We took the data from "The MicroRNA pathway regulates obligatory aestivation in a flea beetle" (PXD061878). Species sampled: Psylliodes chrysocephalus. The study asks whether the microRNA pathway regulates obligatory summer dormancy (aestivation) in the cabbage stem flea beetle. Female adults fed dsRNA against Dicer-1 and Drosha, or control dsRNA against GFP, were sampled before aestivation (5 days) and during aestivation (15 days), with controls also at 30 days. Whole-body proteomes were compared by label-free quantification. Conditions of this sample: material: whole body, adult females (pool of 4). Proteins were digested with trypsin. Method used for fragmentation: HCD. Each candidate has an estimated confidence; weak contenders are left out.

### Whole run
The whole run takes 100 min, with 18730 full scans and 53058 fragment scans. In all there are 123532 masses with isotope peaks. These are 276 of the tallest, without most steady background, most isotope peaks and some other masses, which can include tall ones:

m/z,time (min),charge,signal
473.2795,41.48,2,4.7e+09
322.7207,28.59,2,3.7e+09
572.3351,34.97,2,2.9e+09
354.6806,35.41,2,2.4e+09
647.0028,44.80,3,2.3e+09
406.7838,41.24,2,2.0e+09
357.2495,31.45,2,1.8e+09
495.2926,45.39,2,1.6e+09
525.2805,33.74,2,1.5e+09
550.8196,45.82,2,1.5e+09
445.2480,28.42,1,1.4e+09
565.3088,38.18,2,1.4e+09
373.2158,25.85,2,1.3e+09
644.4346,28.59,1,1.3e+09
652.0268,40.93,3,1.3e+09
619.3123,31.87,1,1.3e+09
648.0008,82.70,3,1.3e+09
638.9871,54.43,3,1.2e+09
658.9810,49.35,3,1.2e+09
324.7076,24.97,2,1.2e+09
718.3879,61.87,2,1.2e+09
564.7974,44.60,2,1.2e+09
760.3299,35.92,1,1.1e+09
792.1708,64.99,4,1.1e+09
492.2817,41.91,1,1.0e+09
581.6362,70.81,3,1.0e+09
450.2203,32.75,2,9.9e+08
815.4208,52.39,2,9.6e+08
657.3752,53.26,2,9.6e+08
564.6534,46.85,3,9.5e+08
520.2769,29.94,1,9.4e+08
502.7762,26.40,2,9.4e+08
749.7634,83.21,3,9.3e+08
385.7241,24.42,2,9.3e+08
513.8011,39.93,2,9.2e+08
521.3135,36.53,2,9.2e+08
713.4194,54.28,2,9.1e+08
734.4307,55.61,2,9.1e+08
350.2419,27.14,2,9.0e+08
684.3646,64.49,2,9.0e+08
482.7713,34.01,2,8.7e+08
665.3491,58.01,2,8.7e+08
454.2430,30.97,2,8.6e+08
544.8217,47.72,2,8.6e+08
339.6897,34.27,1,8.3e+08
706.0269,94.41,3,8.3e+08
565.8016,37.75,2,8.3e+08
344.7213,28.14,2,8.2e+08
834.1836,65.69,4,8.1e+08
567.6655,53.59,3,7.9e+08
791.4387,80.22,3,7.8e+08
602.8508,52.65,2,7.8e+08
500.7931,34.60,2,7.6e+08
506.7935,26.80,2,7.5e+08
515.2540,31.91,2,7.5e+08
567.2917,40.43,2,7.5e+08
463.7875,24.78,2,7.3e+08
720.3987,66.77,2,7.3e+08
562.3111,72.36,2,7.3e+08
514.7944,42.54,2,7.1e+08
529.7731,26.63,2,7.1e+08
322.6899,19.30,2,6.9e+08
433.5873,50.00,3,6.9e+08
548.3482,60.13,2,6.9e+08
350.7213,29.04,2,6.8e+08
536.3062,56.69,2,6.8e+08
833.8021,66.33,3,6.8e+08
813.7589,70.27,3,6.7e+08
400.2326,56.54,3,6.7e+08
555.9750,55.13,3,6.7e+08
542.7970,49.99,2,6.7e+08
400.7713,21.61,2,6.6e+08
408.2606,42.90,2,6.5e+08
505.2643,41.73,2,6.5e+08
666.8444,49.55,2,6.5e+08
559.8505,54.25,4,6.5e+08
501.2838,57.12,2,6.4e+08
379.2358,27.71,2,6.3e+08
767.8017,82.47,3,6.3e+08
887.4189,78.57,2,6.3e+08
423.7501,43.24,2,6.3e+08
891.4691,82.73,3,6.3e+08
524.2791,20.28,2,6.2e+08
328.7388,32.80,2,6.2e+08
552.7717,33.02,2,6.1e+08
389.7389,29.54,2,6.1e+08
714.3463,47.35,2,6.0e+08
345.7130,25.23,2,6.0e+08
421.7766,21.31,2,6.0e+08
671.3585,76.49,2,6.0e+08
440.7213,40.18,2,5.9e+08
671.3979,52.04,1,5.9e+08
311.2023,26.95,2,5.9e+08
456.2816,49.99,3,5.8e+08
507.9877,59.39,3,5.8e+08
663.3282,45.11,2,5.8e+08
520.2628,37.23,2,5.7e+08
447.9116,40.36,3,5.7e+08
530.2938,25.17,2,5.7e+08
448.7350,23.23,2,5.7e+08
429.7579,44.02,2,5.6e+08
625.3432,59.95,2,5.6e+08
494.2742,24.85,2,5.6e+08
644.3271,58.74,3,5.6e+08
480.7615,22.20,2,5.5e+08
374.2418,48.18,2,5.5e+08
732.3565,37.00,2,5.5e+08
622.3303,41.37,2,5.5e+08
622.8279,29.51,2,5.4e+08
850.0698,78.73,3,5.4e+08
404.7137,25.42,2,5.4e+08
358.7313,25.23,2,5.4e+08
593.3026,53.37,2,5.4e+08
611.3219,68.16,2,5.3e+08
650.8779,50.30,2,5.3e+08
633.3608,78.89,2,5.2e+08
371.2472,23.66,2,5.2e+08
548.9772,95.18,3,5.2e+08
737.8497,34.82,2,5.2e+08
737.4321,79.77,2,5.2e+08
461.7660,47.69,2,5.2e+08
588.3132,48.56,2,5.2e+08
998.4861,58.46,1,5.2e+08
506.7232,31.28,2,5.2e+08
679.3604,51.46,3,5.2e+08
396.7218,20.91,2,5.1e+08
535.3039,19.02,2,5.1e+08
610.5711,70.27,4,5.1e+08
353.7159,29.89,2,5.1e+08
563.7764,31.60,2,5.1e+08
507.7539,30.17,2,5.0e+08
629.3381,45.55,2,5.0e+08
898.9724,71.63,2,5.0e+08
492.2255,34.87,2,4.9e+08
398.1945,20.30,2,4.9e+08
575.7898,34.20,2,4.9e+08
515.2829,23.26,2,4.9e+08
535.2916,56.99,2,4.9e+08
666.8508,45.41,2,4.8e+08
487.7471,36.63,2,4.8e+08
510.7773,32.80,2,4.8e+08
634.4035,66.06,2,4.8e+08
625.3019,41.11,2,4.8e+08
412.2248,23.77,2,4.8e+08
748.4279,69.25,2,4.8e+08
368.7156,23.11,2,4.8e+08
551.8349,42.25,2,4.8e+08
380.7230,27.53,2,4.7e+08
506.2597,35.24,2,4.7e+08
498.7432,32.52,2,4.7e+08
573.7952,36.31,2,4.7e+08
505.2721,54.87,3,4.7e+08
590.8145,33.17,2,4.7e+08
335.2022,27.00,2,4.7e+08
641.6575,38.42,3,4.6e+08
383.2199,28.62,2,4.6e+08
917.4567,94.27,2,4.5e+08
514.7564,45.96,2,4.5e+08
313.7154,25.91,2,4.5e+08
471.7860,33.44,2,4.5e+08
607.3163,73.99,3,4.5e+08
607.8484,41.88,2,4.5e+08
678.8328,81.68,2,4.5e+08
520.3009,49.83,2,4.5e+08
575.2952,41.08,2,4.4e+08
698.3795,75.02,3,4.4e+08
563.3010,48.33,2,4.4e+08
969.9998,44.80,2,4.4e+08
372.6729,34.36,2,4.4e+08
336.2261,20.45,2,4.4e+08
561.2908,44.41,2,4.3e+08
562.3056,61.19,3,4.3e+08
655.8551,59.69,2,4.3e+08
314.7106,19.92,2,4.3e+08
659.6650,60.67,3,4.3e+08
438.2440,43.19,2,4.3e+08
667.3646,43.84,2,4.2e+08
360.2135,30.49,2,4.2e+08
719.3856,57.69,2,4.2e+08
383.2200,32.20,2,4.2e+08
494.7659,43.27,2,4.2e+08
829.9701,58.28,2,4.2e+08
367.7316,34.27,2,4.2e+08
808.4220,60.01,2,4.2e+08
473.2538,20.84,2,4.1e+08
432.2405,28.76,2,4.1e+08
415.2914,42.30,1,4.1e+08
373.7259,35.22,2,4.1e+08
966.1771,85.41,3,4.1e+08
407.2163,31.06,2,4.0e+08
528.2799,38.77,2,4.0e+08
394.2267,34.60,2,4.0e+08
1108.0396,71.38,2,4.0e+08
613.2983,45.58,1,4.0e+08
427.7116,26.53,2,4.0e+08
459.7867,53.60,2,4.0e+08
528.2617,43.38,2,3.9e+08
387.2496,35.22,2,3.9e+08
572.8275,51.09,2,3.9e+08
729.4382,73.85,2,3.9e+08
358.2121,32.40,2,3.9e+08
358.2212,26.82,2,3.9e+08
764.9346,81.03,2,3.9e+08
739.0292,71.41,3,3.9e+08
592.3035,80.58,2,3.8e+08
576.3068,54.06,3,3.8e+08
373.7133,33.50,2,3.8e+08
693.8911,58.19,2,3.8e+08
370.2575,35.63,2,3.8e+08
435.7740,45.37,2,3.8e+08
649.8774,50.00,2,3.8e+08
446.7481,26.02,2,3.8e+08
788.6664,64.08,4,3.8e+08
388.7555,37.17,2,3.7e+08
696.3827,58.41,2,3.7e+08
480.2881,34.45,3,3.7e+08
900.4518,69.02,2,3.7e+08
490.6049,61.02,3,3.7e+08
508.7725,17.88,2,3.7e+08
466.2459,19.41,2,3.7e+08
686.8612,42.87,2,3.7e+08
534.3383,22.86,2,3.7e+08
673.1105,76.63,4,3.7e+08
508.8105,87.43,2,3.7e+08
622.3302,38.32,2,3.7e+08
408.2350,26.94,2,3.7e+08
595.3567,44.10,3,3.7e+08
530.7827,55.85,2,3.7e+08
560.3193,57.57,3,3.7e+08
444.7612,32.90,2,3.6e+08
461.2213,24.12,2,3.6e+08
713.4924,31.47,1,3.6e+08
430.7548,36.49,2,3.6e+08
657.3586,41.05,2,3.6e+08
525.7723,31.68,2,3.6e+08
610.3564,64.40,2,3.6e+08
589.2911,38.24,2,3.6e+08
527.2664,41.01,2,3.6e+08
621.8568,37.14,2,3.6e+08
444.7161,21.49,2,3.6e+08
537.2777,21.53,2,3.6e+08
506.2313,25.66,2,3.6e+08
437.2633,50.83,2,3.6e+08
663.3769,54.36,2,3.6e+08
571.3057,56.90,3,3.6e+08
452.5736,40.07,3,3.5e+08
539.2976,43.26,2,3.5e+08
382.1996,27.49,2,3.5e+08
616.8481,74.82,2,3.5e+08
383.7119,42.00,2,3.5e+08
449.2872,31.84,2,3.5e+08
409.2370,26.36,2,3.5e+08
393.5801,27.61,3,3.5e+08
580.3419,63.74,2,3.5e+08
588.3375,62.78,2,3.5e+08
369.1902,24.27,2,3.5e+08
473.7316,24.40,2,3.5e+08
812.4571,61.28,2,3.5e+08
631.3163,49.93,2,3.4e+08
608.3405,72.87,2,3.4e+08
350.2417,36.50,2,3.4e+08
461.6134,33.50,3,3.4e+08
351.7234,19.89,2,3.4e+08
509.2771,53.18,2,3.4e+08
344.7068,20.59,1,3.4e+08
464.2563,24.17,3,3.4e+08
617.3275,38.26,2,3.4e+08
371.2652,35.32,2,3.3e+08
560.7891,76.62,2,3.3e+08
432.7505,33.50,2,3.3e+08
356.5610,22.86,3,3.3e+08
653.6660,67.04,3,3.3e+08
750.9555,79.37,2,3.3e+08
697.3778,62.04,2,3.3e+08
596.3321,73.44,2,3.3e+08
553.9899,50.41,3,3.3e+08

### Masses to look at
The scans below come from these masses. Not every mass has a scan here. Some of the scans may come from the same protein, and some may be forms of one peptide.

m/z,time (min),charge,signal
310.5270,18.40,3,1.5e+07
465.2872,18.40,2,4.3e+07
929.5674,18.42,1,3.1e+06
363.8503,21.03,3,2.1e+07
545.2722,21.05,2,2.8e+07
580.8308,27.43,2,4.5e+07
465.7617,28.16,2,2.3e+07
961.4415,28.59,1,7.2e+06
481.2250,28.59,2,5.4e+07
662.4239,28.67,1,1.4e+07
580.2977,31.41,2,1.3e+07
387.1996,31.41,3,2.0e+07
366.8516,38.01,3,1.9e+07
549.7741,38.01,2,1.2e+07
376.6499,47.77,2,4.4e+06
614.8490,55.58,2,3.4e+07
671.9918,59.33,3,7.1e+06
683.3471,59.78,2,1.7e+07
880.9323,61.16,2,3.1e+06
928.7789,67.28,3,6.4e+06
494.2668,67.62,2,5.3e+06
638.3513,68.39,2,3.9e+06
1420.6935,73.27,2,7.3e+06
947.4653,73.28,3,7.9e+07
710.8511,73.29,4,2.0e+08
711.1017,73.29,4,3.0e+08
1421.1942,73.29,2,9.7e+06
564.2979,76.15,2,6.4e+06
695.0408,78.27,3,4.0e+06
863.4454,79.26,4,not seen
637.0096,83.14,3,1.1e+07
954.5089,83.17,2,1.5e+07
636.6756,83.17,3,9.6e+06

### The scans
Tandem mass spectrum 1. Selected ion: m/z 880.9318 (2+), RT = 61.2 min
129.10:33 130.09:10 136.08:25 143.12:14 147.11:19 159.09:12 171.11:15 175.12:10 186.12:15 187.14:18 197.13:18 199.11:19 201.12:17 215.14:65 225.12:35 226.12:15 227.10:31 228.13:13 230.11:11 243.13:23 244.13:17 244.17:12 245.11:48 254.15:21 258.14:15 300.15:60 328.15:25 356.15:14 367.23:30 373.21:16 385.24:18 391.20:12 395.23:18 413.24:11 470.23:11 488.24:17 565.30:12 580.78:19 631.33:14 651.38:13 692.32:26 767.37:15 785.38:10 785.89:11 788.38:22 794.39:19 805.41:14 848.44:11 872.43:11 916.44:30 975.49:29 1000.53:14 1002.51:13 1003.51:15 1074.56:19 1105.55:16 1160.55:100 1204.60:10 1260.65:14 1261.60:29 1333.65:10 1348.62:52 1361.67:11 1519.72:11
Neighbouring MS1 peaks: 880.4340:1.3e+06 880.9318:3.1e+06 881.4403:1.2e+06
Fragment assignments: 245.11 (y2), 373.21 (y3), 488.24 (y4), 692.32 (y6), 805.41 (y7), 1160.55 (y10), 580.78 (y10²⁺), 1261.60 (y11), 1348.62 (y12), 243.13 (b2), 300.15 (b3), 413.24 (b4), 227.10 (y2-H2O), 470.23 (y4-H2O), 788.38 (y7-NH3), 916.44 (y8-H2O), 225.12 (b2-H2O), 395.23 (b4-H2O), 215.14 (a2), 385.24 (a4), 872.43 (prec-NH3²⁺), 143.12 (int LG-CO), 171.11 (int LG), 199.11 (int TP), 201.12 (int LS), 244.13 (int DK), 258.14 (int GLS), 328.15 (int TPE), 356.15 (int PEE), 391.20 (int FDK)
Putative peptide: ELGLSTPEELGFDKPE, 0.99

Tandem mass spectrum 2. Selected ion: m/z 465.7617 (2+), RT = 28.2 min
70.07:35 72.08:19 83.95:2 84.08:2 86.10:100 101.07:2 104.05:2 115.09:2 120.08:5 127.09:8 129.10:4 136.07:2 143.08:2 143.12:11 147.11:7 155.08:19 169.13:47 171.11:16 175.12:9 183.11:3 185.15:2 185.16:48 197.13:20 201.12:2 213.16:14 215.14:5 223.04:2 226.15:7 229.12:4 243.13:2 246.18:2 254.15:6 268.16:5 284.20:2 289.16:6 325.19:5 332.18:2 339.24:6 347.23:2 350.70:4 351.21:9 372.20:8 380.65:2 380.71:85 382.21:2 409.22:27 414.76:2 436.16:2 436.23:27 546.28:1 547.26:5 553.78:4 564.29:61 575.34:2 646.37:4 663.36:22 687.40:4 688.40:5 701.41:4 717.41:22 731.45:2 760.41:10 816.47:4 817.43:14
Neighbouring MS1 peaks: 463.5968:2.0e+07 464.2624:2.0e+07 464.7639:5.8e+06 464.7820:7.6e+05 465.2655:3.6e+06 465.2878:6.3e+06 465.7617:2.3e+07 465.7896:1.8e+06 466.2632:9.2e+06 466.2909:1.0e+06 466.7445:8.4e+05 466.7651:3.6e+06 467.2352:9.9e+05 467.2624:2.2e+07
Fragment assignments: 175.12 (y1), 289.16 (y2), 436.23 (y3), 564.29 (y4), 663.36 (y5), 332.18 (y5²⁺), 760.41 (y6), 380.71 (y6²⁺), 817.43 (y7), 409.22 (y7²⁺), 171.11 (b2), 268.16 (b3), 546.28 (y4-H2O), 547.26 (y4-NH3), 372.20 (y6-NH3²⁺), 143.12 (a2), 127.09 (int GP-CO), 155.08 (int GP), 169.13 (int PV-CO), 197.13 (int PV), 254.15 (int GPV), 325.19 (int PVQ), 382.21 (int GPVQ), 70.07 (Imm-P), 72.08 (Imm-V), 86.10 (Imm-L/I), 101.07 (Imm-Q), 120.08 (Imm-F)
Putative peptide: LGPVQFNR, 0.99
Likely co-fragmented peptide: IVAALDTVK, charge 2, m/z 465.29; its peaks: 147.11 (y1), 213.16 (b2), 246.18 (y2), 284.20 (b3), 347.23 (y3), 575.34 (y5), 646.37 (y6), 717.41 (y7)

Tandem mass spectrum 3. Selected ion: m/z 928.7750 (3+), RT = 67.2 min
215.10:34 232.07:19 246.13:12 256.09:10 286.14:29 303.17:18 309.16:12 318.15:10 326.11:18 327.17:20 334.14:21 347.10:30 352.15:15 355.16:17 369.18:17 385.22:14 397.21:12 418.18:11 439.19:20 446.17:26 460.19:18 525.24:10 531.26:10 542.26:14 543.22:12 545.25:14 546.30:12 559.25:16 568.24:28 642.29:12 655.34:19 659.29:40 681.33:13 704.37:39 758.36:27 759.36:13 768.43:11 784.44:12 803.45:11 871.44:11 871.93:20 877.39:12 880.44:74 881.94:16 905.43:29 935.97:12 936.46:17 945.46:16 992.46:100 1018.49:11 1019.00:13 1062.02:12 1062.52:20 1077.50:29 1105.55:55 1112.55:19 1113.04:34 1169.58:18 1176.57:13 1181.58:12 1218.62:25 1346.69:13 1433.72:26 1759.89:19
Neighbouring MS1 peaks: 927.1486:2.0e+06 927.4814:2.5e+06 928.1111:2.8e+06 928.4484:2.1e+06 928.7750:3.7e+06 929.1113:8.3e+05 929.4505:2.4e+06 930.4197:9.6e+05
Fragment assignments: 385.22 (y3), 545.25 (y4), 659.29 (y5), 758.36 (y6), 905.43 (y7), 992.46 (y8), 1105.55 (y9), 1218.62 (y10), 1346.69 (y11), 1433.72 (y12), 1759.89 (y15), 880.44 (y15²⁺), 1018.49 (y17²⁺), 1062.02 (y18²⁺), 1112.55 (y19²⁺), 215.10 (b2), 286.14 (b3), 446.17 (b4), 559.25 (b5), 871.44 (y15-H2O²⁺), 871.93 (y15-NH3²⁺), 935.97 (y16-H2O²⁺), 936.46 (y16-NH3²⁺), 642.29 (b6-H2O), 418.18 (a4), 531.26 (a5), 232.07 (int AC(+57.02)), 309.16 (int PTQ-H2O), 327.17 (int PTQ), 347.10 (int DAC(+57.02)), 460.19 (int DAC(+57.02)L), 542.26 (int PTQSQ), 655.34 (int PTQSQL), 1062.52 (y18²⁺ isotope), 1113.04 (y19²⁺ isotope)
Putative peptide: VDAC(+57.02)LTSFEPTQSQLISFVNC(+57.02)HTK isolated at M+2, 0.99

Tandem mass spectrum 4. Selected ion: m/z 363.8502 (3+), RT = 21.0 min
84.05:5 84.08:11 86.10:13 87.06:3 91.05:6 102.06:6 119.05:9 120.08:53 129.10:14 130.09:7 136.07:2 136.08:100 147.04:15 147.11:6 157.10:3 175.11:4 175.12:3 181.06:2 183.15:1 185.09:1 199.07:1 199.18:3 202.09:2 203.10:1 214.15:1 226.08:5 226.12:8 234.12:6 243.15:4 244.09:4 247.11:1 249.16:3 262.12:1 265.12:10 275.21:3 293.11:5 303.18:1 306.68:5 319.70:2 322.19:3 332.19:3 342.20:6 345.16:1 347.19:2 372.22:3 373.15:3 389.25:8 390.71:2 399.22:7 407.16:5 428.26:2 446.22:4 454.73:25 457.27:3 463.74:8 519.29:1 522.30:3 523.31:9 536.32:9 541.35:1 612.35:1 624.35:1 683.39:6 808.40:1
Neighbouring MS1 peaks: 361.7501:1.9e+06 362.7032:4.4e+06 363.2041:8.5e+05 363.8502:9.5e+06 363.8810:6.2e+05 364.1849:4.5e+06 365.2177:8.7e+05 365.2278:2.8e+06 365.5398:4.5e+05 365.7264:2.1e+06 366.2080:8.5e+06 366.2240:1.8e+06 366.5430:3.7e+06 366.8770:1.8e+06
Fragment assignments: 147.11 (y1), 275.21 (y2), 389.25 (y3), 536.32 (y4), 683.39 (y5), 342.20 (y5²⁺), 399.22 (y6²⁺), 463.74 (y7²⁺), 293.11 (b2), 407.16 (b3), 129.10 (y1-H2O), 130.09 (y1-NH3), 372.22 (y3-NH3), 519.29 (y4-NH3), 390.71 (y6-NH3²⁺), 454.73 (y7-H2O²⁺), 265.12 (a2), 226.08 (int EN-H2O), 234.12 (int NF-CO), 243.15 (int NK), 244.09 (int EN), 262.12 (int NF), 84.05 (Imm-E-H2O), 84.08 (Imm-K-NH3), 87.06 (Imm-N), 102.06 (Imm-E), 120.08 (Imm-F), 136.08 (Imm-Y)
Putative peptide: YENFFNKK, 0.99

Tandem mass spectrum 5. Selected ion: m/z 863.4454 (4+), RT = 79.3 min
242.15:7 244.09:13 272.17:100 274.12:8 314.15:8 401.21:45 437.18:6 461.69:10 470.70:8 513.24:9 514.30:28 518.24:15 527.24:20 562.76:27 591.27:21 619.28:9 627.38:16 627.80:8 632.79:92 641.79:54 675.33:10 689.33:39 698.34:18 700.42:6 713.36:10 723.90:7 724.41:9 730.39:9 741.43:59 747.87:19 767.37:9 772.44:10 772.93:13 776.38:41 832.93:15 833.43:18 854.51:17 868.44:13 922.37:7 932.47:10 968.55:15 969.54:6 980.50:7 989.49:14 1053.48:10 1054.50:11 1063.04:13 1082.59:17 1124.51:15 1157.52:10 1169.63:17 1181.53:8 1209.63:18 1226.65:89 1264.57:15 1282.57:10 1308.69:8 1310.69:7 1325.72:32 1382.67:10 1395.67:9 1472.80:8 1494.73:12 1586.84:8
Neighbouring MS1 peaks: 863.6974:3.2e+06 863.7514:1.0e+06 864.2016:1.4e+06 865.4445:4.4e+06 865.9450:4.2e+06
Fragment assignments: 272.17 (y2), 401.21 (y3), 514.30 (y4), 627.38 (y5), 741.43 (y6), 854.51 (y7), 968.55 (y8), 1082.59 (y9), 1169.63 (y10), 1226.65 (y11), 1325.72 (y12), 1472.80 (y13), 1586.84 (y14), 470.70 (b9²⁺), 1053.48 (b10), 527.24 (b10²⁺), 1124.51 (b11), 562.76 (b11²⁺), 1181.53 (b12), 591.27 (b12²⁺), 1282.57 (b13), 641.79 (b13²⁺), 1395.67 (b14), 698.34 (b14²⁺), 1494.73 (b15), 747.87 (b15²⁺), 776.38 (b16²⁺), 832.93 (b17²⁺), 868.44 (b18²⁺), 932.47 (b19²⁺), 989.49 (b20²⁺), 1063.04 (b21²⁺), 724.41 (y6-NH3), 1209.63 (y11-NH3), 1308.69 (y12-NH3), 619.28 (b6-H2O), 922.37 (b9-H2O), 461.69 (b9-H2O²⁺), 518.24 (b10-H2O²⁺), 1264.57 (b13-H2O), 632.79 (b13-H2O²⁺), 689.33 (b14-H2O²⁺), 767.37 (b16-H2O²⁺), 242.15 (int LAG), 314.15 (int AQN), 833.43 (b17²⁺ isotope)
Putative peptide: AAYHHGDTSLAGTIVGLAQNFVGSNNINLLEPR isolated at M+1, 0.99

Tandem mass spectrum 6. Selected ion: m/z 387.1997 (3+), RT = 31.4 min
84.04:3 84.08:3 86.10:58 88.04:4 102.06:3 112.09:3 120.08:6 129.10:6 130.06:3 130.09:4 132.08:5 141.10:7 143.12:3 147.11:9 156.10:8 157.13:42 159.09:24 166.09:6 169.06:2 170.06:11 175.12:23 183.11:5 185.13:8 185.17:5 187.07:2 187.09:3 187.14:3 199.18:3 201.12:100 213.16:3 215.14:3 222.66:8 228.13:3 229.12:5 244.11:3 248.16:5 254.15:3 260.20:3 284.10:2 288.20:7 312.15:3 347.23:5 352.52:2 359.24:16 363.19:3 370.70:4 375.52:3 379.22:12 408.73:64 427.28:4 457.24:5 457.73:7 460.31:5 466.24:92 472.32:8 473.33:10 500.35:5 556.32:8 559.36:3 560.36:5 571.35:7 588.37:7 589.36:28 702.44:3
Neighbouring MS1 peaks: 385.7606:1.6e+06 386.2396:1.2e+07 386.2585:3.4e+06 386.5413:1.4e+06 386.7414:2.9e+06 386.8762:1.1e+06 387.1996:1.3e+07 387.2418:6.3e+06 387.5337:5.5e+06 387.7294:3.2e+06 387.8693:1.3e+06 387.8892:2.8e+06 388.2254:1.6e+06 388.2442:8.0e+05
Fragment assignments: 175.12 (y1), 222.66 (y3²⁺), 408.73 (y6²⁺), 466.24 (y7²⁺), 229.12 (b2), 427.28 (y3-NH3), 556.32 (y4-NH3), 457.24 (y7-H2O²⁺), 457.73 (y7-NH3²⁺), 88.04 (a1), 201.12 (a2), 244.11 (int GW), 84.04 (Imm-E-H2O), 86.10 (Imm-L/I), 102.06 (Imm-E), 112.09 (Imm-R-NH3), 159.09 (Imm-W)
Putative peptide: DIDGWEIRR, 0.95

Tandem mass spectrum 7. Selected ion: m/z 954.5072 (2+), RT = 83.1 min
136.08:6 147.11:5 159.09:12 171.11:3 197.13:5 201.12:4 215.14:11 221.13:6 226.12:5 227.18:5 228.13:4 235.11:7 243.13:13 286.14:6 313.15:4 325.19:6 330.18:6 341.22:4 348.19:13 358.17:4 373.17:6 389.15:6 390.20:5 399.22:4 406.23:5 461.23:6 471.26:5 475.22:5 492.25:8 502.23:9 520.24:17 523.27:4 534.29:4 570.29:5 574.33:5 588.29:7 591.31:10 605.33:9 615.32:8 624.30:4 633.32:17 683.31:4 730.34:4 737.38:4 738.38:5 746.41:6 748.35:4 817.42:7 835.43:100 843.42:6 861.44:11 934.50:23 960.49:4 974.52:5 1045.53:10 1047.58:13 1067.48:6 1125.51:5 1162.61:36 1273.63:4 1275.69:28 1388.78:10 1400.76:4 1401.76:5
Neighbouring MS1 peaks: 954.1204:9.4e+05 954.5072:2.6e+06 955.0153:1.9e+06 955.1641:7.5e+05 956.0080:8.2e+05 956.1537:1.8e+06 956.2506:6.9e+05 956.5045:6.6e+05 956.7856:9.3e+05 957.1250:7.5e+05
Fragment assignments: 147.11 (y1), 406.23 (y4), 534.29 (y6), 591.31 (y7), 738.38 (y8), 835.43 (y9), 934.50 (y10), 1047.58 (y11), 1162.61 (y12), 1275.69 (y13), 1388.78 (y14), 171.11 (b2), 286.14 (b3), 373.17 (b4), 520.24 (b5), 633.32 (b6), 746.41 (b7), 861.44 (b8), 974.52 (b9), 817.42 (y9-H2O), 502.23 (b5-H2O), 615.32 (b6-H2O), 843.42 (b8-H2O), 492.25 (a5), 605.33 (a6), 197.13 (int VP), 227.18 (int LI), 235.11 (int SF), 330.18 (int SFL-H2O), 348.19 (int SFL)
Putative peptide: LGDSFLIDLVPFGGASATK, 0.99

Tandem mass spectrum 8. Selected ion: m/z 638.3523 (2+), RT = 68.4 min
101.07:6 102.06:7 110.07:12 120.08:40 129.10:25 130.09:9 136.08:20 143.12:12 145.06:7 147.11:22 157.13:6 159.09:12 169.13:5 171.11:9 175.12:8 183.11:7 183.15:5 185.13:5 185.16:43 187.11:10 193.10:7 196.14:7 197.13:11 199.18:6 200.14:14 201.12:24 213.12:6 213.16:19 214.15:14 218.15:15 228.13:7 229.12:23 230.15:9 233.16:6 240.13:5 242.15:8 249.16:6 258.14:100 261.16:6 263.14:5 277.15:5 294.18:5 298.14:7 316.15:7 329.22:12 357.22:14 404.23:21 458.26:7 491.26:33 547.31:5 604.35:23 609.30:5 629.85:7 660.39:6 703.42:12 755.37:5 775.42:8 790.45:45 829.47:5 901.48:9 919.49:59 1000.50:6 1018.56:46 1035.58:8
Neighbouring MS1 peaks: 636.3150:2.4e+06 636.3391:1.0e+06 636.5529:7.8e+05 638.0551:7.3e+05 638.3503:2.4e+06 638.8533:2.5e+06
Fragment assignments: 147.11 (y1), 218.15 (y2), 404.23 (y3), 491.26 (y4), 604.35 (y5), 703.42 (y6), 790.45 (y7), 919.49 (y8), 1018.56 (y9), 145.06 (b2), 258.14 (b3), 357.22 (b4), 129.10 (y1-H2O), 130.09 (y1-NH3), 200.14 (y2-H2O), 201.12 (y2-NH3), 901.48 (y8-H2O), 240.13 (b3-H2O), 230.15 (a3), 329.22 (a4), 143.12 (int GI-CO), 171.11 (int GI), 185.16 (int IV-CO), 187.11 (int SV), 213.16 (int IV), 229.12 (int VE), 298.14 (int VES-H2O), 316.15 (int VES), 102.06 (Imm-E), 159.09 (Imm-W)
Putative peptide: SGIVESVLSWAK, 0.99
Likely co-fragmented peptide: QIFLDIASELK, charge 2, m/z 638.86; its peaks: 242.15 (b2), 547.31 (y5), 660.39 (y6), 775.42 (y7), 1035.58 (y9)

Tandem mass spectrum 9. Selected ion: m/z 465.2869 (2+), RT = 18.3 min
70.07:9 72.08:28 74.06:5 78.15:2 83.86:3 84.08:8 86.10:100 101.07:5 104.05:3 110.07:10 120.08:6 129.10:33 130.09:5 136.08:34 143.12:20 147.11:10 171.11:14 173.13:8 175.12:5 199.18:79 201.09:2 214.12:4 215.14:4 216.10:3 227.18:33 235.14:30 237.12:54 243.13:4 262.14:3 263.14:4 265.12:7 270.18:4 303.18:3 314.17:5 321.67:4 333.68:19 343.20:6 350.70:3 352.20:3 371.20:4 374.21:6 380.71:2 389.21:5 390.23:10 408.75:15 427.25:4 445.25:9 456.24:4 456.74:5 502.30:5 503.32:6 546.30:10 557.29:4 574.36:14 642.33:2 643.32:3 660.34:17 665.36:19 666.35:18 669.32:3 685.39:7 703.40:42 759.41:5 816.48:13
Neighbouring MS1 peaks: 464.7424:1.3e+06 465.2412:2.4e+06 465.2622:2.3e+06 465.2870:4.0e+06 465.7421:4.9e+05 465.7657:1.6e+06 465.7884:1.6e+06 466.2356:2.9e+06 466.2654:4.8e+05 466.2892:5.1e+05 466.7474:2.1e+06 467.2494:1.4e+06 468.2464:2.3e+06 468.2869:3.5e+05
Fragment assignments: 147.11 (y1), 262.14 (y2), 390.23 (y3), 503.32 (y4), 574.36 (y5), 703.40 (y6), 352.20 (y6²⁺), 816.48 (y7), 408.75 (y7²⁺), 227.18 (b2), 427.25 (b4), 129.10 (y1-H2O), 130.09 (y1-NH3), 685.39 (y6-H2O), 343.20 (y6-H2O²⁺), 199.18 (a2), 201.09 (int EA), 215.14 (int LE-CO), 243.13 (int LE), 314.17 (int LEA), 84.08 (Imm-K-NH3), 86.10 (Imm-L/I)
Putative peptide: ILEAIKDK, 0.99

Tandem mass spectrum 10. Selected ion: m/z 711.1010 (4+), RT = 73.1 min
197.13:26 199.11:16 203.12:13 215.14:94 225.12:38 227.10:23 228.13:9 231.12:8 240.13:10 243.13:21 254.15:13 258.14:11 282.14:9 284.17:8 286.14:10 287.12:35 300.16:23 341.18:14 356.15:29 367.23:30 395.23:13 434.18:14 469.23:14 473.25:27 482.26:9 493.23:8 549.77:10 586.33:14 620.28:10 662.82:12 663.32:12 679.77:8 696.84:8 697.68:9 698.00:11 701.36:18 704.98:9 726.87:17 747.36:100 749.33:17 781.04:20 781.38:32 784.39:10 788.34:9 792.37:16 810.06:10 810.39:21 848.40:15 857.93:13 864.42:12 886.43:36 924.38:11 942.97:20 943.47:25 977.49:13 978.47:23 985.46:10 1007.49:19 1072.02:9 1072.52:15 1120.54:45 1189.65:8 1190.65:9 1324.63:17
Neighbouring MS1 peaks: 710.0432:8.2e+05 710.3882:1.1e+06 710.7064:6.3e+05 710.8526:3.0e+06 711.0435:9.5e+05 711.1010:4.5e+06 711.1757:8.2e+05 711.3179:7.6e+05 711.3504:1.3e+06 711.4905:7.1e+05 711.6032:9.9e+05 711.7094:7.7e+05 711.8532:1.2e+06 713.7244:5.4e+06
Fragment assignments: 287.12 (y2), 434.18 (y3), 620.28 (y5), 749.33 (y6), 848.40 (y7), 985.46 (y8), 493.23 (y8²⁺), 549.77 (y9²⁺), 1324.63 (y11), 662.82 (y11²⁺), 726.87 (y12²⁺), 784.39 (y13²⁺), 886.43 (y15²⁺), 942.97 (y16²⁺), 1007.49 (y17²⁺), 1072.02 (y18²⁺), 1120.54 (y19²⁺), 747.36 (y19³⁺), 781.04 (y20³⁺), 810.06 (y21³⁺), 243.13 (b2), 300.16 (b3), 225.12 (b2-H2O), 282.14 (b3-H2O), 395.23 (b4-H2O), 482.26 (b5-H2O), 215.14 (a2), 199.11 (int TP), 227.10 (int PE), 240.13 (int GLS-H2O), 258.14 (int GLS), 286.14 (int STP), 341.18 (int DKP), 356.15 (int PEE), 469.23 (int PEEL), 663.32 (y11²⁺ isotope), 781.38 (y20³⁺ isotope), 810.39 (y21³⁺ isotope), 943.47 (y16²⁺ isotope), 1072.52 (y18²⁺ isotope)
Putative peptide: ELGLSTPEELGFDKPELHVESVFHM isolated at M+1, 0.99

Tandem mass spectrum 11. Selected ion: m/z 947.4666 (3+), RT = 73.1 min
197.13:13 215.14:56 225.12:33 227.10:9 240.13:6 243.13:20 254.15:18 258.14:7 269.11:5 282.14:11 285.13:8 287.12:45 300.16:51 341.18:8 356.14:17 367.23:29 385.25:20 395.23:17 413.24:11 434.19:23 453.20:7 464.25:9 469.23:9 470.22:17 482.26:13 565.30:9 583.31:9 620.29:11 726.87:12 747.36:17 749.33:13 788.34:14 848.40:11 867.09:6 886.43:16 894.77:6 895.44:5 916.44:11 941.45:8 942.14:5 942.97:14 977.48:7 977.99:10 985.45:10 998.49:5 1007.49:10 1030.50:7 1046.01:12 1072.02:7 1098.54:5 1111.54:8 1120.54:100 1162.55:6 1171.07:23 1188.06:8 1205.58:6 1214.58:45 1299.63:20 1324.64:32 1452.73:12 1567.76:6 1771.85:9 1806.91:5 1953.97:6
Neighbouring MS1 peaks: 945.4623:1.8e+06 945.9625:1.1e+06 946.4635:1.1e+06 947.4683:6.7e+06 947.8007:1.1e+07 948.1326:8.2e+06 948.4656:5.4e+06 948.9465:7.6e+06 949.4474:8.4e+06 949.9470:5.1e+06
Compared with scan 1, this peptide measures about 1079.53 Da heavier. Recurring here: that scan's b2, b3 and b4. Moved by the same mass, divided by the ion's charge: scan 1's y2 to 1324.64 (y11 here), y3 to 1452.73 (y12 here), y4 to 1567.76 (y13 here), y6 to 1771.85 (y15 here), y10²⁺ to 1120.54 (y19²⁺ here).
Fragment assignments: 287.12 (y2), 434.19 (y3), 620.29 (y5), 749.33 (y6), 848.40 (y7), 985.45 (y8), 1098.54 (y9), 1324.64 (y11), 1452.73 (y12), 726.87 (y12²⁺), 1567.76 (y13), 1771.85 (y15), 886.43 (y15²⁺), 942.97 (y16²⁺), 1007.49 (y17²⁺), 1072.02 (y18²⁺), 1120.54 (y19²⁺), 1171.07 (y20²⁺), 1214.58 (y21²⁺), 1299.63 (y23²⁺), 243.13 (b2), 300.16 (b3), 413.24 (b4), 269.11 (y2-H2O), 998.49 (y17-H2O²⁺), 1111.54 (y19-H2O²⁺), 1162.55 (y20-NH3²⁺), 1205.58 (y21-H2O²⁺), 225.12 (b2-H2O), 282.14 (b3-H2O), 395.23 (b4-H2O), 482.26 (b5-H2O), 583.31 (b6-H2O), 215.14 (a2), 385.25 (a4), 227.10 (int PE), 240.13 (int GLS-H2O), 258.14 (int GLS), 285.13 (int FH), 341.18 (int DKP), 356.14 (int PEE), 469.23 (int PEEL), 470.22 (int DKPE)
Putative peptide: ELGLSTPEELGFDKPELHVESVFHM, 0.99

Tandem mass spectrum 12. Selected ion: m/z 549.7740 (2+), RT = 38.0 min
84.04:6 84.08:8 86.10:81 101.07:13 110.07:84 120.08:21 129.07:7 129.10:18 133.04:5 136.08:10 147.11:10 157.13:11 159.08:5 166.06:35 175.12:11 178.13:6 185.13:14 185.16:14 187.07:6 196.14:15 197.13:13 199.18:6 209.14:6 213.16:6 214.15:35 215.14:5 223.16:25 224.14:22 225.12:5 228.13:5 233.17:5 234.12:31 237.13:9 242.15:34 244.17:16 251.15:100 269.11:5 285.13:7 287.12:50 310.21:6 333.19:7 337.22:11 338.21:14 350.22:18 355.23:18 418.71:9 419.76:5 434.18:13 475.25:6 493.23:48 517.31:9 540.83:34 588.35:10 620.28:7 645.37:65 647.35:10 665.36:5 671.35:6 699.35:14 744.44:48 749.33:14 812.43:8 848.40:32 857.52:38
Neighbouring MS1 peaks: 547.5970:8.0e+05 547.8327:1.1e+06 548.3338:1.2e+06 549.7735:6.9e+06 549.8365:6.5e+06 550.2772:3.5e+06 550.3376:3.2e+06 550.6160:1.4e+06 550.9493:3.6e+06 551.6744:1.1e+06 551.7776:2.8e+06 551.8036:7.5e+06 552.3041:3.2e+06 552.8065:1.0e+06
Against scan 11, the neutral mass is about 1741.84 Da lighter. Shared peaks include that scan's y2, y3, y5, y6 and y7.
Fragment assignments: 287.12 (y2), 434.18 (y3), 620.28 (y5), 749.33 (y6), 848.40 (y7), 493.23 (y8²⁺), 251.15 (b2), 350.22 (b3), 665.36 (b6), 333.19 (b6²⁺), 812.43 (b7), 475.25 (b8²⁺), 269.11 (y2-H2O), 647.35 (b6-H2O), 223.16 (a2), 209.14 (int HV-CO), 237.13 (int HV), 285.13 (int FH), 84.04 (Imm-E-H2O), 86.10 (Imm-L/I), 110.07 (Imm-H), 120.08 (Imm-F)
Putative peptide: LHVESVFHM, 0.99

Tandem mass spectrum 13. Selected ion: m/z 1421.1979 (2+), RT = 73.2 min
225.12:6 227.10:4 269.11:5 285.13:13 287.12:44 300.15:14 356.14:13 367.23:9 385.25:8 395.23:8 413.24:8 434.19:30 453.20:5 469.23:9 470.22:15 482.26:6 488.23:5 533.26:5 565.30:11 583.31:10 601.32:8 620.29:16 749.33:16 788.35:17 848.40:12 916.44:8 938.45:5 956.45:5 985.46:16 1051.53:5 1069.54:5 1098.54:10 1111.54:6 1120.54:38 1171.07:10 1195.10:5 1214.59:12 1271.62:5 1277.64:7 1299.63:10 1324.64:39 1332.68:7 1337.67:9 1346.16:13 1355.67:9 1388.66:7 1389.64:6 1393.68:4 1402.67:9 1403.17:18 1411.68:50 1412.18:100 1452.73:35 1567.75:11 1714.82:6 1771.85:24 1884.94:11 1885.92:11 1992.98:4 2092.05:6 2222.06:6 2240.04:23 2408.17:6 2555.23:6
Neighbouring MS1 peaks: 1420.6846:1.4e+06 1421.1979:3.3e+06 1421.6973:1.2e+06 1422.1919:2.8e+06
Fragment assignments: 287.12 (y2), 434.19 (y3), 533.26 (y4), 620.29 (y5), 749.33 (y6), 848.40 (y7), 985.46 (y8), 1098.54 (y9), 1324.64 (y11), 1452.73 (y12), 1567.75 (y13), 1714.82 (y14), 1771.85 (y15), 1884.94 (y16), 2240.04 (y19), 1120.54 (y19²⁺), 1171.07 (y20²⁺), 1214.59 (y21²⁺), 1299.63 (y23²⁺), 300.15 (b3), 413.24 (b4), 601.32 (b6), 956.45 (b9), 1069.54 (b10), 1388.66 (b13), 1992.98 (b18), 2092.05 (b19), 1277.64 (b23²⁺), 1346.16 (b24²⁺), 269.11 (y2-H2O), 2222.06 (y19-H2O), 1111.54 (y19-H2O²⁺), 225.12 (b2-H2O), 395.23 (b4-H2O), 482.26 (b5-H2O), 583.31 (b6-H2O), 938.45 (b9-H2O), 1051.53 (b10-H2O), 1195.10 (b22-H2O²⁺), 1337.67 (b24-NH3²⁺), 385.25 (a4), 1411.68 (prec-H2O²⁺), 1412.18 (prec-NH3²⁺), 227.10 (int PE), 285.13 (int FH), 356.14 (int PEE), 469.23 (int PEEL), 470.22 (int DKPE)
Putative peptide: ELGLSTPEELGFDKPELHVESVFHM isolated at M+1, 0.99

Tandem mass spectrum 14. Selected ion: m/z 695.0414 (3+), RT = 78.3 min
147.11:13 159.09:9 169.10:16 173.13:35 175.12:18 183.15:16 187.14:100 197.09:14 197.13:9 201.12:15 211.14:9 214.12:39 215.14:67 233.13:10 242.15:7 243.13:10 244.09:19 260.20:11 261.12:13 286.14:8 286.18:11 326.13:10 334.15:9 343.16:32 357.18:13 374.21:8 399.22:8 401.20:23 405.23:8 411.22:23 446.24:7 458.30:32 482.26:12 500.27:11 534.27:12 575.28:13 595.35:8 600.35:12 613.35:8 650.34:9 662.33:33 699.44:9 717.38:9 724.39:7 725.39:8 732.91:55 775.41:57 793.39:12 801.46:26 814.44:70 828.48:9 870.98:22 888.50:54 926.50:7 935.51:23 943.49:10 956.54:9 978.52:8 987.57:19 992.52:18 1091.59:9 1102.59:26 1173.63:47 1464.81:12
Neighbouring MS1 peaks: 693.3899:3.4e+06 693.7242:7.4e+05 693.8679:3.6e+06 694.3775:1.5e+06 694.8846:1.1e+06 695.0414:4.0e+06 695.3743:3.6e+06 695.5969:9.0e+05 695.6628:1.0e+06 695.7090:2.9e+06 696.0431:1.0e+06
Fragment assignments: 147.11 (y1), 260.20 (y2), 458.30 (y4), 699.44 (y6), 978.52 (y8), 1464.81 (y12), 732.91 (y12²⁺), 814.44 (y13²⁺), 870.98 (y14²⁺), 935.51 (y15²⁺), 214.12 (b2), 343.16 (b3), 724.39 (y12-NH3²⁺), 926.50 (y15-H2O²⁺), 197.09 (b2-NH3), 326.13 (b3-NH3), 357.18 (int NEI), 374.21 (int IYP)
Putative peptide: VNEIYPYLLQELQPTLK, carrying a sodium ion in place of a proton (+21.982 Da) at an undetermined site, 0.90

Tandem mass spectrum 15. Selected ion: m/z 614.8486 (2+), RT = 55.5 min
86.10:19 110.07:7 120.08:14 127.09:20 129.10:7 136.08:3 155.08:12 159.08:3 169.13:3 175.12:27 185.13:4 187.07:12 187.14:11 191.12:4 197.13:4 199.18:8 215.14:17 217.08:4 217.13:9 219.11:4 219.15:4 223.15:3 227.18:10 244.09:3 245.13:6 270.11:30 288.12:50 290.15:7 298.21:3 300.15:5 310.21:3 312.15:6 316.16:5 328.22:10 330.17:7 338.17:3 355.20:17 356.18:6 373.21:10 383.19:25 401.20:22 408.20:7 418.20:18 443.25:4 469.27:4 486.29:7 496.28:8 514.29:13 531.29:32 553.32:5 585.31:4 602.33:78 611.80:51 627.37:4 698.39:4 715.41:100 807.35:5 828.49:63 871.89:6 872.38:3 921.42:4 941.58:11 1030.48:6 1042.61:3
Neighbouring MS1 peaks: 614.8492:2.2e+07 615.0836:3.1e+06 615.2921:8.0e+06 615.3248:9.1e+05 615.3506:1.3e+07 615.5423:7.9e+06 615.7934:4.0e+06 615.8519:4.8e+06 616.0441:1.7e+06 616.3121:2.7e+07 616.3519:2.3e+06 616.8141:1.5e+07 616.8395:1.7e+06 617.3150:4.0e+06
Fragment assignments: 175.12 (y1), 290.15 (y2), 418.20 (y3), 531.29 (y4), 602.33 (y5), 715.41 (y6), 828.49 (y7), 941.58 (y8), 187.07 (b2), 288.12 (b3), 401.20 (b4), 514.29 (b5), 627.37 (b6), 698.39 (y6-NH3), 270.11 (b3-H2O), 383.19 (b4-H2O), 496.28 (b5-H2O), 159.08 (a2), 373.21 (a4), 486.29 (a5), 185.13 (int LA), 187.14 (int TL-CO), 197.13 (int TL-H2O), 199.18 (int LL-CO), 215.14 (int TL), 217.08 (int DT), 227.18 (int LL), 244.09 (int QD), 298.21 (int LLA), 310.21 (int TLL-H2O), 312.15 (int DTL-H2O), 328.22 (int TLL), 330.17 (int DTL), 443.25 (int DTLL), 86.10 (Imm-L/I)
Putative peptide: ADTLLLALQDR, 0.99

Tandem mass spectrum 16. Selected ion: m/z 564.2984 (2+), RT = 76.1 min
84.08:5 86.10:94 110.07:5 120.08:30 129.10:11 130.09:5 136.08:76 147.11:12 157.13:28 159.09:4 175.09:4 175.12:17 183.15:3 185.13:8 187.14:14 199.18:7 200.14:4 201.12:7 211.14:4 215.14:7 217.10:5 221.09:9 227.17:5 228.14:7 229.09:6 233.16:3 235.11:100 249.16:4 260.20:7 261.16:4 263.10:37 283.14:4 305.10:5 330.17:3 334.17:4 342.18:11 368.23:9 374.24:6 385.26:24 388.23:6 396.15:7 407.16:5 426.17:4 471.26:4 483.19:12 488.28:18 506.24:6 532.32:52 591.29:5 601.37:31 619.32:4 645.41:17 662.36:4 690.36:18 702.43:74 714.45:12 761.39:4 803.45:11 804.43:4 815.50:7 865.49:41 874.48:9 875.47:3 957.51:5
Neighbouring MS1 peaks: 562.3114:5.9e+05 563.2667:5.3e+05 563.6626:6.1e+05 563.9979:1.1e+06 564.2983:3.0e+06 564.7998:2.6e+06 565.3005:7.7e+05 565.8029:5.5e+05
Fragment assignments: 175.12 (y1), 385.26 (y3), 532.32 (y4), 645.41 (y5), 702.43 (y6), 865.49 (y7), 263.10 (b2), 426.17 (b3), 483.19 (b4), 368.23 (y3-NH3), 235.11 (a2), 183.15 (int PL-CO), 211.14 (int PL), 221.09 (int YG), 233.16 (int IF-CO), 261.16 (int IF), 334.17 (int YGI), 86.10 (Imm-L/I), 120.08 (Imm-F), 136.08 (Imm-Y)
Putative peptide: DFYGIFPLR, 0.99
Likely co-fragmented peptide: AIGPHDVLATLLNNLK, charge 3, m/z 563.66; its peaks: 147.11 (y1), 185.13 (b2), 260.20 (y2), 374.24 (y3), 488.28 (y4), 591.29 (b6), 601.37 (y5), 690.36 (b7), 714.45 (y6), 803.45 (b8), 815.50 (y7), 874.48 (b9)

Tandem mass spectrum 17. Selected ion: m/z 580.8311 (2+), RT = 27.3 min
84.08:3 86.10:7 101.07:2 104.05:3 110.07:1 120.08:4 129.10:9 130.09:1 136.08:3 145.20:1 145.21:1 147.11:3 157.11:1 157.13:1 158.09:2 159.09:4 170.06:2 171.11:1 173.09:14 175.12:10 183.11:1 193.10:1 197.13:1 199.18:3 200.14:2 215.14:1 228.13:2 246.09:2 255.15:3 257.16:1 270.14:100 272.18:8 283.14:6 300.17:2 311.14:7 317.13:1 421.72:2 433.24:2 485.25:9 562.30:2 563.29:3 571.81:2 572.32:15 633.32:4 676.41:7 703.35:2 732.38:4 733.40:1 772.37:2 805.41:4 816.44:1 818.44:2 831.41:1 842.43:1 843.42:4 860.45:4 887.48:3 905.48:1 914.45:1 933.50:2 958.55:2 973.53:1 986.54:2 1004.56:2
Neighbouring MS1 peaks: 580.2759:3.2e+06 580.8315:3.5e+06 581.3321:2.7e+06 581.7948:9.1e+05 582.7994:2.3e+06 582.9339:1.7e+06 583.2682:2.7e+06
Fragment assignments: 175.12 (y1), 676.41 (y6), 905.48 (y8), 1004.56 (y9), 485.25 (b4), 703.35 (b6), 816.44 (b7), 887.48 (b8), 986.54 (b9), 157.11 (y1-H2O), 158.09 (y1-NH3), 257.16 (y2-NH3), 958.55 (a9), 572.32 (prec-NH3²⁺), 86.10 (Imm-L/I), 120.08 (Imm-F)
Putative peptide: RVNDFALAVR, 0.99

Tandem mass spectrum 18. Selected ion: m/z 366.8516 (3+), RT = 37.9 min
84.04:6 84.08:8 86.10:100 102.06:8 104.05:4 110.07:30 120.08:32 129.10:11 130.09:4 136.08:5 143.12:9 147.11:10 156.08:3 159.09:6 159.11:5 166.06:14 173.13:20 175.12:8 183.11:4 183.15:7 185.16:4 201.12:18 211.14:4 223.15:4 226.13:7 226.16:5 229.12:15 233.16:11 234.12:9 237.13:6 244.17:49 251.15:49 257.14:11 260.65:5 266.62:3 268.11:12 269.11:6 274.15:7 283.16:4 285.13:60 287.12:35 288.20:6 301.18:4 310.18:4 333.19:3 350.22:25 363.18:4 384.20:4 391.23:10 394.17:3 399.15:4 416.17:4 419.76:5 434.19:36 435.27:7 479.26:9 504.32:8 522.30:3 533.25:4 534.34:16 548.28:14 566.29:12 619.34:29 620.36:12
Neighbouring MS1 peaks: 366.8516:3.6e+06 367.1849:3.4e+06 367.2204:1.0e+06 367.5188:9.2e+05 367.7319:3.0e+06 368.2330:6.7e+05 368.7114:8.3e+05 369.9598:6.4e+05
The same neutral mass as scan 12, at another charge and at about the same time. Shared peaks include that scan's b2, b3, y2 and y3.
Fragment assignments: 287.12 (y2), 434.19 (y3), 533.25 (y4), 251.15 (b2), 350.22 (b3), 479.26 (b4), 566.29 (b5), 269.11 (y2-H2O), 416.17 (y3-H2O), 548.28 (b5-H2O), 223.15 (a2), 201.12 (int VE-CO), 229.12 (int VE), 237.13 (int HV), 257.14 (int FH-CO), 285.13 (int FH), 384.20 (int VFH), 84.04 (Imm-E-H2O), 86.10 (Imm-L/I), 102.06 (Imm-E), 104.05 (Imm-M), 110.07 (Imm-H), 120.08 (Imm-F)
Putative peptide: LHVESVFHM, 0.99

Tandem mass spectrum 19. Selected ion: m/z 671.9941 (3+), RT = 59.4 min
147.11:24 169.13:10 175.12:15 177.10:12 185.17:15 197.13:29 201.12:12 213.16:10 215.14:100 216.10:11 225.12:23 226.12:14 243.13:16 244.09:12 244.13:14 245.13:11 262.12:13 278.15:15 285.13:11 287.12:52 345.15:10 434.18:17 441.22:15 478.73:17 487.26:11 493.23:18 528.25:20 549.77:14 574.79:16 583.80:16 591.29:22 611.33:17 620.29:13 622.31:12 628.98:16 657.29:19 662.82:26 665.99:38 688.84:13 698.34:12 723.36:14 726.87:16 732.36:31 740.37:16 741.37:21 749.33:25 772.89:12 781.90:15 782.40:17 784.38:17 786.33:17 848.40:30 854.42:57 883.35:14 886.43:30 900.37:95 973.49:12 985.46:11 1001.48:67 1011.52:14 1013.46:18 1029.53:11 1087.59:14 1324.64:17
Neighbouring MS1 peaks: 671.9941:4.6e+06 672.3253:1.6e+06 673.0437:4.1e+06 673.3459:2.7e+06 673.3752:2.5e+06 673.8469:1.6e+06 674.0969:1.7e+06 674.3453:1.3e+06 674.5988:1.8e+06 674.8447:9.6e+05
Compared with scan 11, this peptide measures about 826.42 Da lighter. Recurring here: that scan's y3, y5, y6, y7, y8, y11, y12²⁺ and y15²⁺.
Fragment assignments: 287.12 (y2), 434.18 (y3), 620.29 (y5), 749.33 (y6), 848.40 (y7), 985.46 (y8), 493.23 (y8²⁺), 549.77 (y9²⁺), 1324.64 (y11), 662.82 (y11²⁺), 726.87 (y12²⁺), 784.38 (y13²⁺), 886.43 (y15²⁺), 591.29 (y15³⁺), 628.98 (y16³⁺), 243.13 (b2), 1029.53 (b9), 583.80 (b10²⁺), 741.37 (b13²⁺), 225.12 (b2-H2O), 1011.52 (b9-H2O), 574.79 (b10-H2O²⁺), 688.84 (b12-H2O²⁺), 732.36 (b13-H2O²⁺), 781.90 (b14-H2O²⁺), 215.14 (a2), 665.99 (prec-H2O³⁺), 244.13 (int DK), 285.13 (int FH), 782.40 (b14-H2O²⁺ isotope)
Putative peptide: ELGFDKPELHVESVFHM, 0.99

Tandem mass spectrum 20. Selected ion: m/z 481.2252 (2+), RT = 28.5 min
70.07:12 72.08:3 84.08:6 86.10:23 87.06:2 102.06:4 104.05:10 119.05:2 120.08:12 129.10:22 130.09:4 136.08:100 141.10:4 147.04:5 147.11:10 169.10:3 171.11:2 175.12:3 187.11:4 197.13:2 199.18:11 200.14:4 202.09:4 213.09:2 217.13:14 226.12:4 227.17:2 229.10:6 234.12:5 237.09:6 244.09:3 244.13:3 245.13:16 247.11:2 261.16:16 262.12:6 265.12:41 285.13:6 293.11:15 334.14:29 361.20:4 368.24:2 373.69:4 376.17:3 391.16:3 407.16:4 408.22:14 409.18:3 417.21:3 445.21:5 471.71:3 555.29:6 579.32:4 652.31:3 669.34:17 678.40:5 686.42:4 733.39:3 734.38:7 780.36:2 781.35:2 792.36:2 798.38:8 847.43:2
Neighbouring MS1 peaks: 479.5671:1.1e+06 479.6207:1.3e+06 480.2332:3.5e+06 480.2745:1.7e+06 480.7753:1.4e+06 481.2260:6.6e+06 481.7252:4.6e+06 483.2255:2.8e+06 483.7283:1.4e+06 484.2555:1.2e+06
Relative to scan 4, the neutral mass is about 128.09 Da lighter. The peaks in common include that scan's b2, b3 and y1. Shifted by that mass: that scan's y3 to 261.16 (y2 here), y4 to 408.22 (y3 here), y5 to 555.29 (y4 here).
Fragment assignments: 147.11 (y1), 261.16 (y2), 408.22 (y3), 555.29 (y4), 669.34 (y5), 798.38 (y6), 293.11 (b2), 407.16 (b3), 129.10 (y1-H2O), 130.09 (y1-NH3), 244.13 (y2-NH3), 652.31 (y5-NH3), 781.35 (y6-NH3), 265.12 (a2), 234.12 (int NF-CO), 244.09 (int EN), 262.12 (int NF), 391.16 (int ENF), 84.08 (Imm-K-NH3), 87.06 (Imm-N), 102.06 (Imm-E), 120.08 (Imm-F), 136.08 (Imm-Y)
Putative peptide: YENFFNK, 0.99

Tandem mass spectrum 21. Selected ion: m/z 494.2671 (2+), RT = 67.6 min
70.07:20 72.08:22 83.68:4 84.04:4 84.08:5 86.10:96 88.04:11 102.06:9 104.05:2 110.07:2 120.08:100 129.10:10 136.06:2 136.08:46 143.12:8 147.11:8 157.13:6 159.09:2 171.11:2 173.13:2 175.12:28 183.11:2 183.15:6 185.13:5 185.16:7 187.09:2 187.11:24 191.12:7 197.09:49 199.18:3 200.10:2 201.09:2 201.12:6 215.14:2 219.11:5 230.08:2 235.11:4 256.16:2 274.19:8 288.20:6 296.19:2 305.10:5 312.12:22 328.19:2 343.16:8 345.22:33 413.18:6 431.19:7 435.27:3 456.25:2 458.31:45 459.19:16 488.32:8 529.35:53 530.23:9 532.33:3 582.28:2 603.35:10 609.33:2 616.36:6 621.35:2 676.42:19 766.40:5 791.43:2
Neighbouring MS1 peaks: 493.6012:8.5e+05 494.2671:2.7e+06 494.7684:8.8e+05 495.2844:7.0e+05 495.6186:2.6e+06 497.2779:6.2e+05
Compared with scan 17, this peptide measures about 173.13 Da lighter. The peaks in common include scan 17's y1 and y6. Moved by the same mass: scan 17's b4 to 312.12 (b3 here), b6 to 530.23 (b5 here).
Fragment assignments: 175.12 (y1), 274.19 (y2), 345.22 (y3), 458.31 (y4), 529.35 (y5), 676.42 (y6), 197.09 (b2), 312.12 (b3), 459.19 (b4), 530.23 (b5), 328.19 (y3-NH3), 431.19 (a4), 143.12 (int AV-CO), 157.13 (int AL-CO), 171.11 (int AV), 185.13 (int AL), 191.12 (int FA-CO), 219.11 (int FA), 256.16 (int ALA), 72.08 (Imm-V), 86.10 (Imm-L/I), 88.04 (Imm-D), 120.08 (Imm-F)
Putative peptide: VN(-17.03)DFALAVR, 0.75

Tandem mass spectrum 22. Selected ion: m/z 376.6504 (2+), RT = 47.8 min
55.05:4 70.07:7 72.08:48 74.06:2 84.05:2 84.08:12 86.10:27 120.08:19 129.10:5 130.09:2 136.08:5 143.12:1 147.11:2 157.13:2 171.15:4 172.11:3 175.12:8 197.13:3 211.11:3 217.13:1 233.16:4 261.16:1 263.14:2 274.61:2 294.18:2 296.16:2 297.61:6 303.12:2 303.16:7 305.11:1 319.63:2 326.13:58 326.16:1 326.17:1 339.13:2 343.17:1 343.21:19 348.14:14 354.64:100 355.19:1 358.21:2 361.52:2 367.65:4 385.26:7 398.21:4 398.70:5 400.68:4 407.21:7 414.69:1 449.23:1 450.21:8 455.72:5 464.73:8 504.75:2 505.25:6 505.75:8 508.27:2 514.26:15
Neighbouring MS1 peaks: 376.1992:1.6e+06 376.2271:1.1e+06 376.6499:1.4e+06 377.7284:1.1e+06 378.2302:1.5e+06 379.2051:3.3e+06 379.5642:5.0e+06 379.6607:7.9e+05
Fragment assignments: nothing assigned
Putative peptide: none found

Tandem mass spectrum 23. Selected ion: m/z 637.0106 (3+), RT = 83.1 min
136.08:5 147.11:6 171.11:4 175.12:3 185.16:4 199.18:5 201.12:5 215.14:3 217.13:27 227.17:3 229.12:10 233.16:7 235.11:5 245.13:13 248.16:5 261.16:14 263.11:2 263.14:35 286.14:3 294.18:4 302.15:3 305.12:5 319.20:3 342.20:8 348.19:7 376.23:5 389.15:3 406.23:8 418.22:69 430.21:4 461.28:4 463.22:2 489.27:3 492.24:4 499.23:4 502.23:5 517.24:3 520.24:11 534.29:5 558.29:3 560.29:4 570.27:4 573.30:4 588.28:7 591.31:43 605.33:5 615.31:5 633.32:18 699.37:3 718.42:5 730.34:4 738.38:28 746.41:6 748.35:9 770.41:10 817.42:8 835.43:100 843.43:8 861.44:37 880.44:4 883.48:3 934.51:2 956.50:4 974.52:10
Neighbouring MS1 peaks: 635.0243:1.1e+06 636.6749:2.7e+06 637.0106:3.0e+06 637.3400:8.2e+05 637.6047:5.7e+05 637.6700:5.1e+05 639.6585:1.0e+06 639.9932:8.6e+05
Fragment assignments: 147.11 (y1), 248.16 (y2), 319.20 (y3), 406.23 (y4), 534.29 (y6), 591.31 (y7), 738.38 (y8), 835.43 (y9), 418.22 (y9²⁺), 171.11 (b2), 286.14 (b3), 520.24 (b5), 633.32 (b6), 746.41 (b7), 861.44 (b8), 974.52 (b9), 573.30 (y7-H2O), 817.42 (y9-H2O), 502.23 (b5-H2O), 615.31 (b6-H2O), 843.43 (b8-H2O), 492.24 (a5), 605.33 (a6), 718.42 (a7), 199.18 (int LI-CO), 201.12 (int ID-CO), 217.13 (int PF-CO), 227.17 (int LI), 229.12 (int ID), 233.16 (int FL-CO), 235.11 (int SF), 245.13 (int PF), 261.16 (int FL), 302.15 (int PFG), 342.20 (int LID), 348.19 (int SFL), 430.21 (int PFGGA), 461.28 (int SFLI), 463.22 (int DSFL), 489.27 (int FLID), 517.24 (int PFGGAS)
Putative peptide: LGDSFLIDLVPFGGASATK isolated at M+1, 0.99

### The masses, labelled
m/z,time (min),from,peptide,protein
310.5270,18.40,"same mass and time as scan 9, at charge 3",ILEAIKDK,"Cytochrome c oxidase subunit 5A, mitochondrial (A0A9P0GJI6)"
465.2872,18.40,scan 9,ILEAIKDK,"Cytochrome c oxidase subunit 5A, mitochondrial (A0A9P0GJI6)"
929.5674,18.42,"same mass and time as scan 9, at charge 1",ILEAIKDK,"Cytochrome c oxidase subunit 5A, mitochondrial (A0A9P0GJI6)"
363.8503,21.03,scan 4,YENFFNKK,"Cytochrome c oxidase subunit 5A, mitochondrial (A0A9P0GJI6)"
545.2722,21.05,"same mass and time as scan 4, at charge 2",YENFFNKK,"Cytochrome c oxidase subunit 5A, mitochondrial (A0A9P0GJI6)"
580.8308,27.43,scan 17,RVNDFALAVR,"Cytochrome c oxidase subunit 5A, mitochondrial (A0A9P0GJI6)"
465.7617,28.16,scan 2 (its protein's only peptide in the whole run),LGPVQFNR,Uncharacterized protein (A0A9P0CK48) (rests on one peptide)
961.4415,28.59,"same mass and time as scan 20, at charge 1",YENFFNK,"Cytochrome c oxidase subunit 5A, mitochondrial (A0A9P0GJI6)"
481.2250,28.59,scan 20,YENFFNK,"Cytochrome c oxidase subunit 5A, mitochondrial (A0A9P0GJI6)"
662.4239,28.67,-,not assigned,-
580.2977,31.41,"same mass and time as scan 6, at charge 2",DIDGWEIRR,"Cytochrome c oxidase subunit 5A, mitochondrial (A0A9P0GJI6)"
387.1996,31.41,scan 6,DIDGWEIRR,"Cytochrome c oxidase subunit 5A, mitochondrial (A0A9P0GJI6)"
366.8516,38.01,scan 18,LHVESVFHM,"Cytochrome c oxidase subunit 5A, mitochondrial (A0A9P0GJI6)"
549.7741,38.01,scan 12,LHVESVFHM,"Cytochrome c oxidase subunit 5A, mitochondrial (A0A9P0GJI6)"
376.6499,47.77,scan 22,not assigned,-
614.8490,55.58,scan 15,ADTLLLALQDR,Gamma-interferon-inducible lysosomal thiol reductase (A0A9P0CXC5)
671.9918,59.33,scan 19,ELGFDKPELHVESVFHM,"Cytochrome c oxidase subunit 5A, mitochondrial (A0A9P0GJI6)"
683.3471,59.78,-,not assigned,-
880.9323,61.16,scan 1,ELGLSTPEELGFDKPE,"Cytochrome c oxidase subunit 5A, mitochondrial (A0A9P0GJI6)"
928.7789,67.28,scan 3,VDAC(+57.02)LTSFEPTQSQLISFVNC(+57.02)HTK isolated at M+2,Gamma-interferon-inducible lysosomal thiol reductase (A0A9P0CXC5)
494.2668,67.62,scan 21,VN(-17.03)DFALAVR (uncertain),"Cytochrome c oxidase subunit 5A, mitochondrial (A0A9P0GJI6), if the peptide is right"
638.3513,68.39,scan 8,SGIVESVLSWAK,DNA topoisomerase 2 (A0A9P0D6H2)
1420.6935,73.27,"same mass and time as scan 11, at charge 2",ELGLSTPEELGFDKPELHVESVFHM,"Cytochrome c oxidase subunit 5A, mitochondrial (A0A9P0GJI6)"
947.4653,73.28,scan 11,ELGLSTPEELGFDKPELHVESVFHM,"Cytochrome c oxidase subunit 5A, mitochondrial (A0A9P0GJI6)"
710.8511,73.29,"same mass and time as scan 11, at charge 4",ELGLSTPEELGFDKPELHVESVFHM,"Cytochrome c oxidase subunit 5A, mitochondrial (A0A9P0GJI6)"
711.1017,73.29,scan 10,ELGLSTPEELGFDKPELHVESVFHM isolated at M+1,"Cytochrome c oxidase subunit 5A, mitochondrial (A0A9P0GJI6)"
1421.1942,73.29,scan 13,ELGLSTPEELGFDKPELHVESVFHM isolated at M+1,"Cytochrome c oxidase subunit 5A, mitochondrial (A0A9P0GJI6)"
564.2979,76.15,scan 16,DFYGIFPLR,DNA topoisomerase 2 (A0A9P0D6H2)
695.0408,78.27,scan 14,VNEIYPYLLQELQPTLK with a sodium ion in place of a proton (+21.982 Da); the site is not settled,"Cytochrome c oxidase subunit 5A, mitochondrial (A0A9P0GJI6)"
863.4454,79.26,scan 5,AAYHHGDTSLAGTIVGLAQNFVGSNNINLLEPR isolated at M+1,DNA topoisomerase 2 (A0A9P0D6H2)
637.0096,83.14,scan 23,LGDSFLIDLVPFGGASATK isolated at M+1,Gamma-interferon-inducible lysosomal thiol reductase (A0A9P0CXC5)
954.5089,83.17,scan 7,LGDSFLIDLVPFGGASATK,Gamma-interferon-inducible lysosomal thiol reductase (A0A9P0CXC5)
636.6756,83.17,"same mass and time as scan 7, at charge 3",LGDSFLIDLVPFGGASATK,Gamma-interferon-inducible lysosomal thiol reductase (A0A9P0CXC5)

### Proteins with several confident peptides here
- Scans 1, 4, 6, 9, 10, 11, 12, 13, 14, 17, 18, 19 and 20: 10 peptides of Cytochrome c oxidase subunit 5A, mitochondrial (PSYICH_LOCUS12015, A0A9P0GJI6). These scans cover residues 46-62, 88-105 and 110-151 of its 151 residues. Scan 21 may belong here too.
- Scans 3, 7, 15 and 23: 3 peptides of Gamma-interferon-inducible lysosomal thiol reductase (PSYICH_LOCUS11016, A0A9P0CXC5). These scans cover residues 53-71, 92-115 and 153-163 of its 230 residues.
- Scans 5, 8 and 16: 3 peptides of DNA topoisomerase 2 (PSYICH_LOCUS13073, A0A9P0D6H2). These scans cover residues 417-428, 490-498 and 766-798 of its 1766 residues.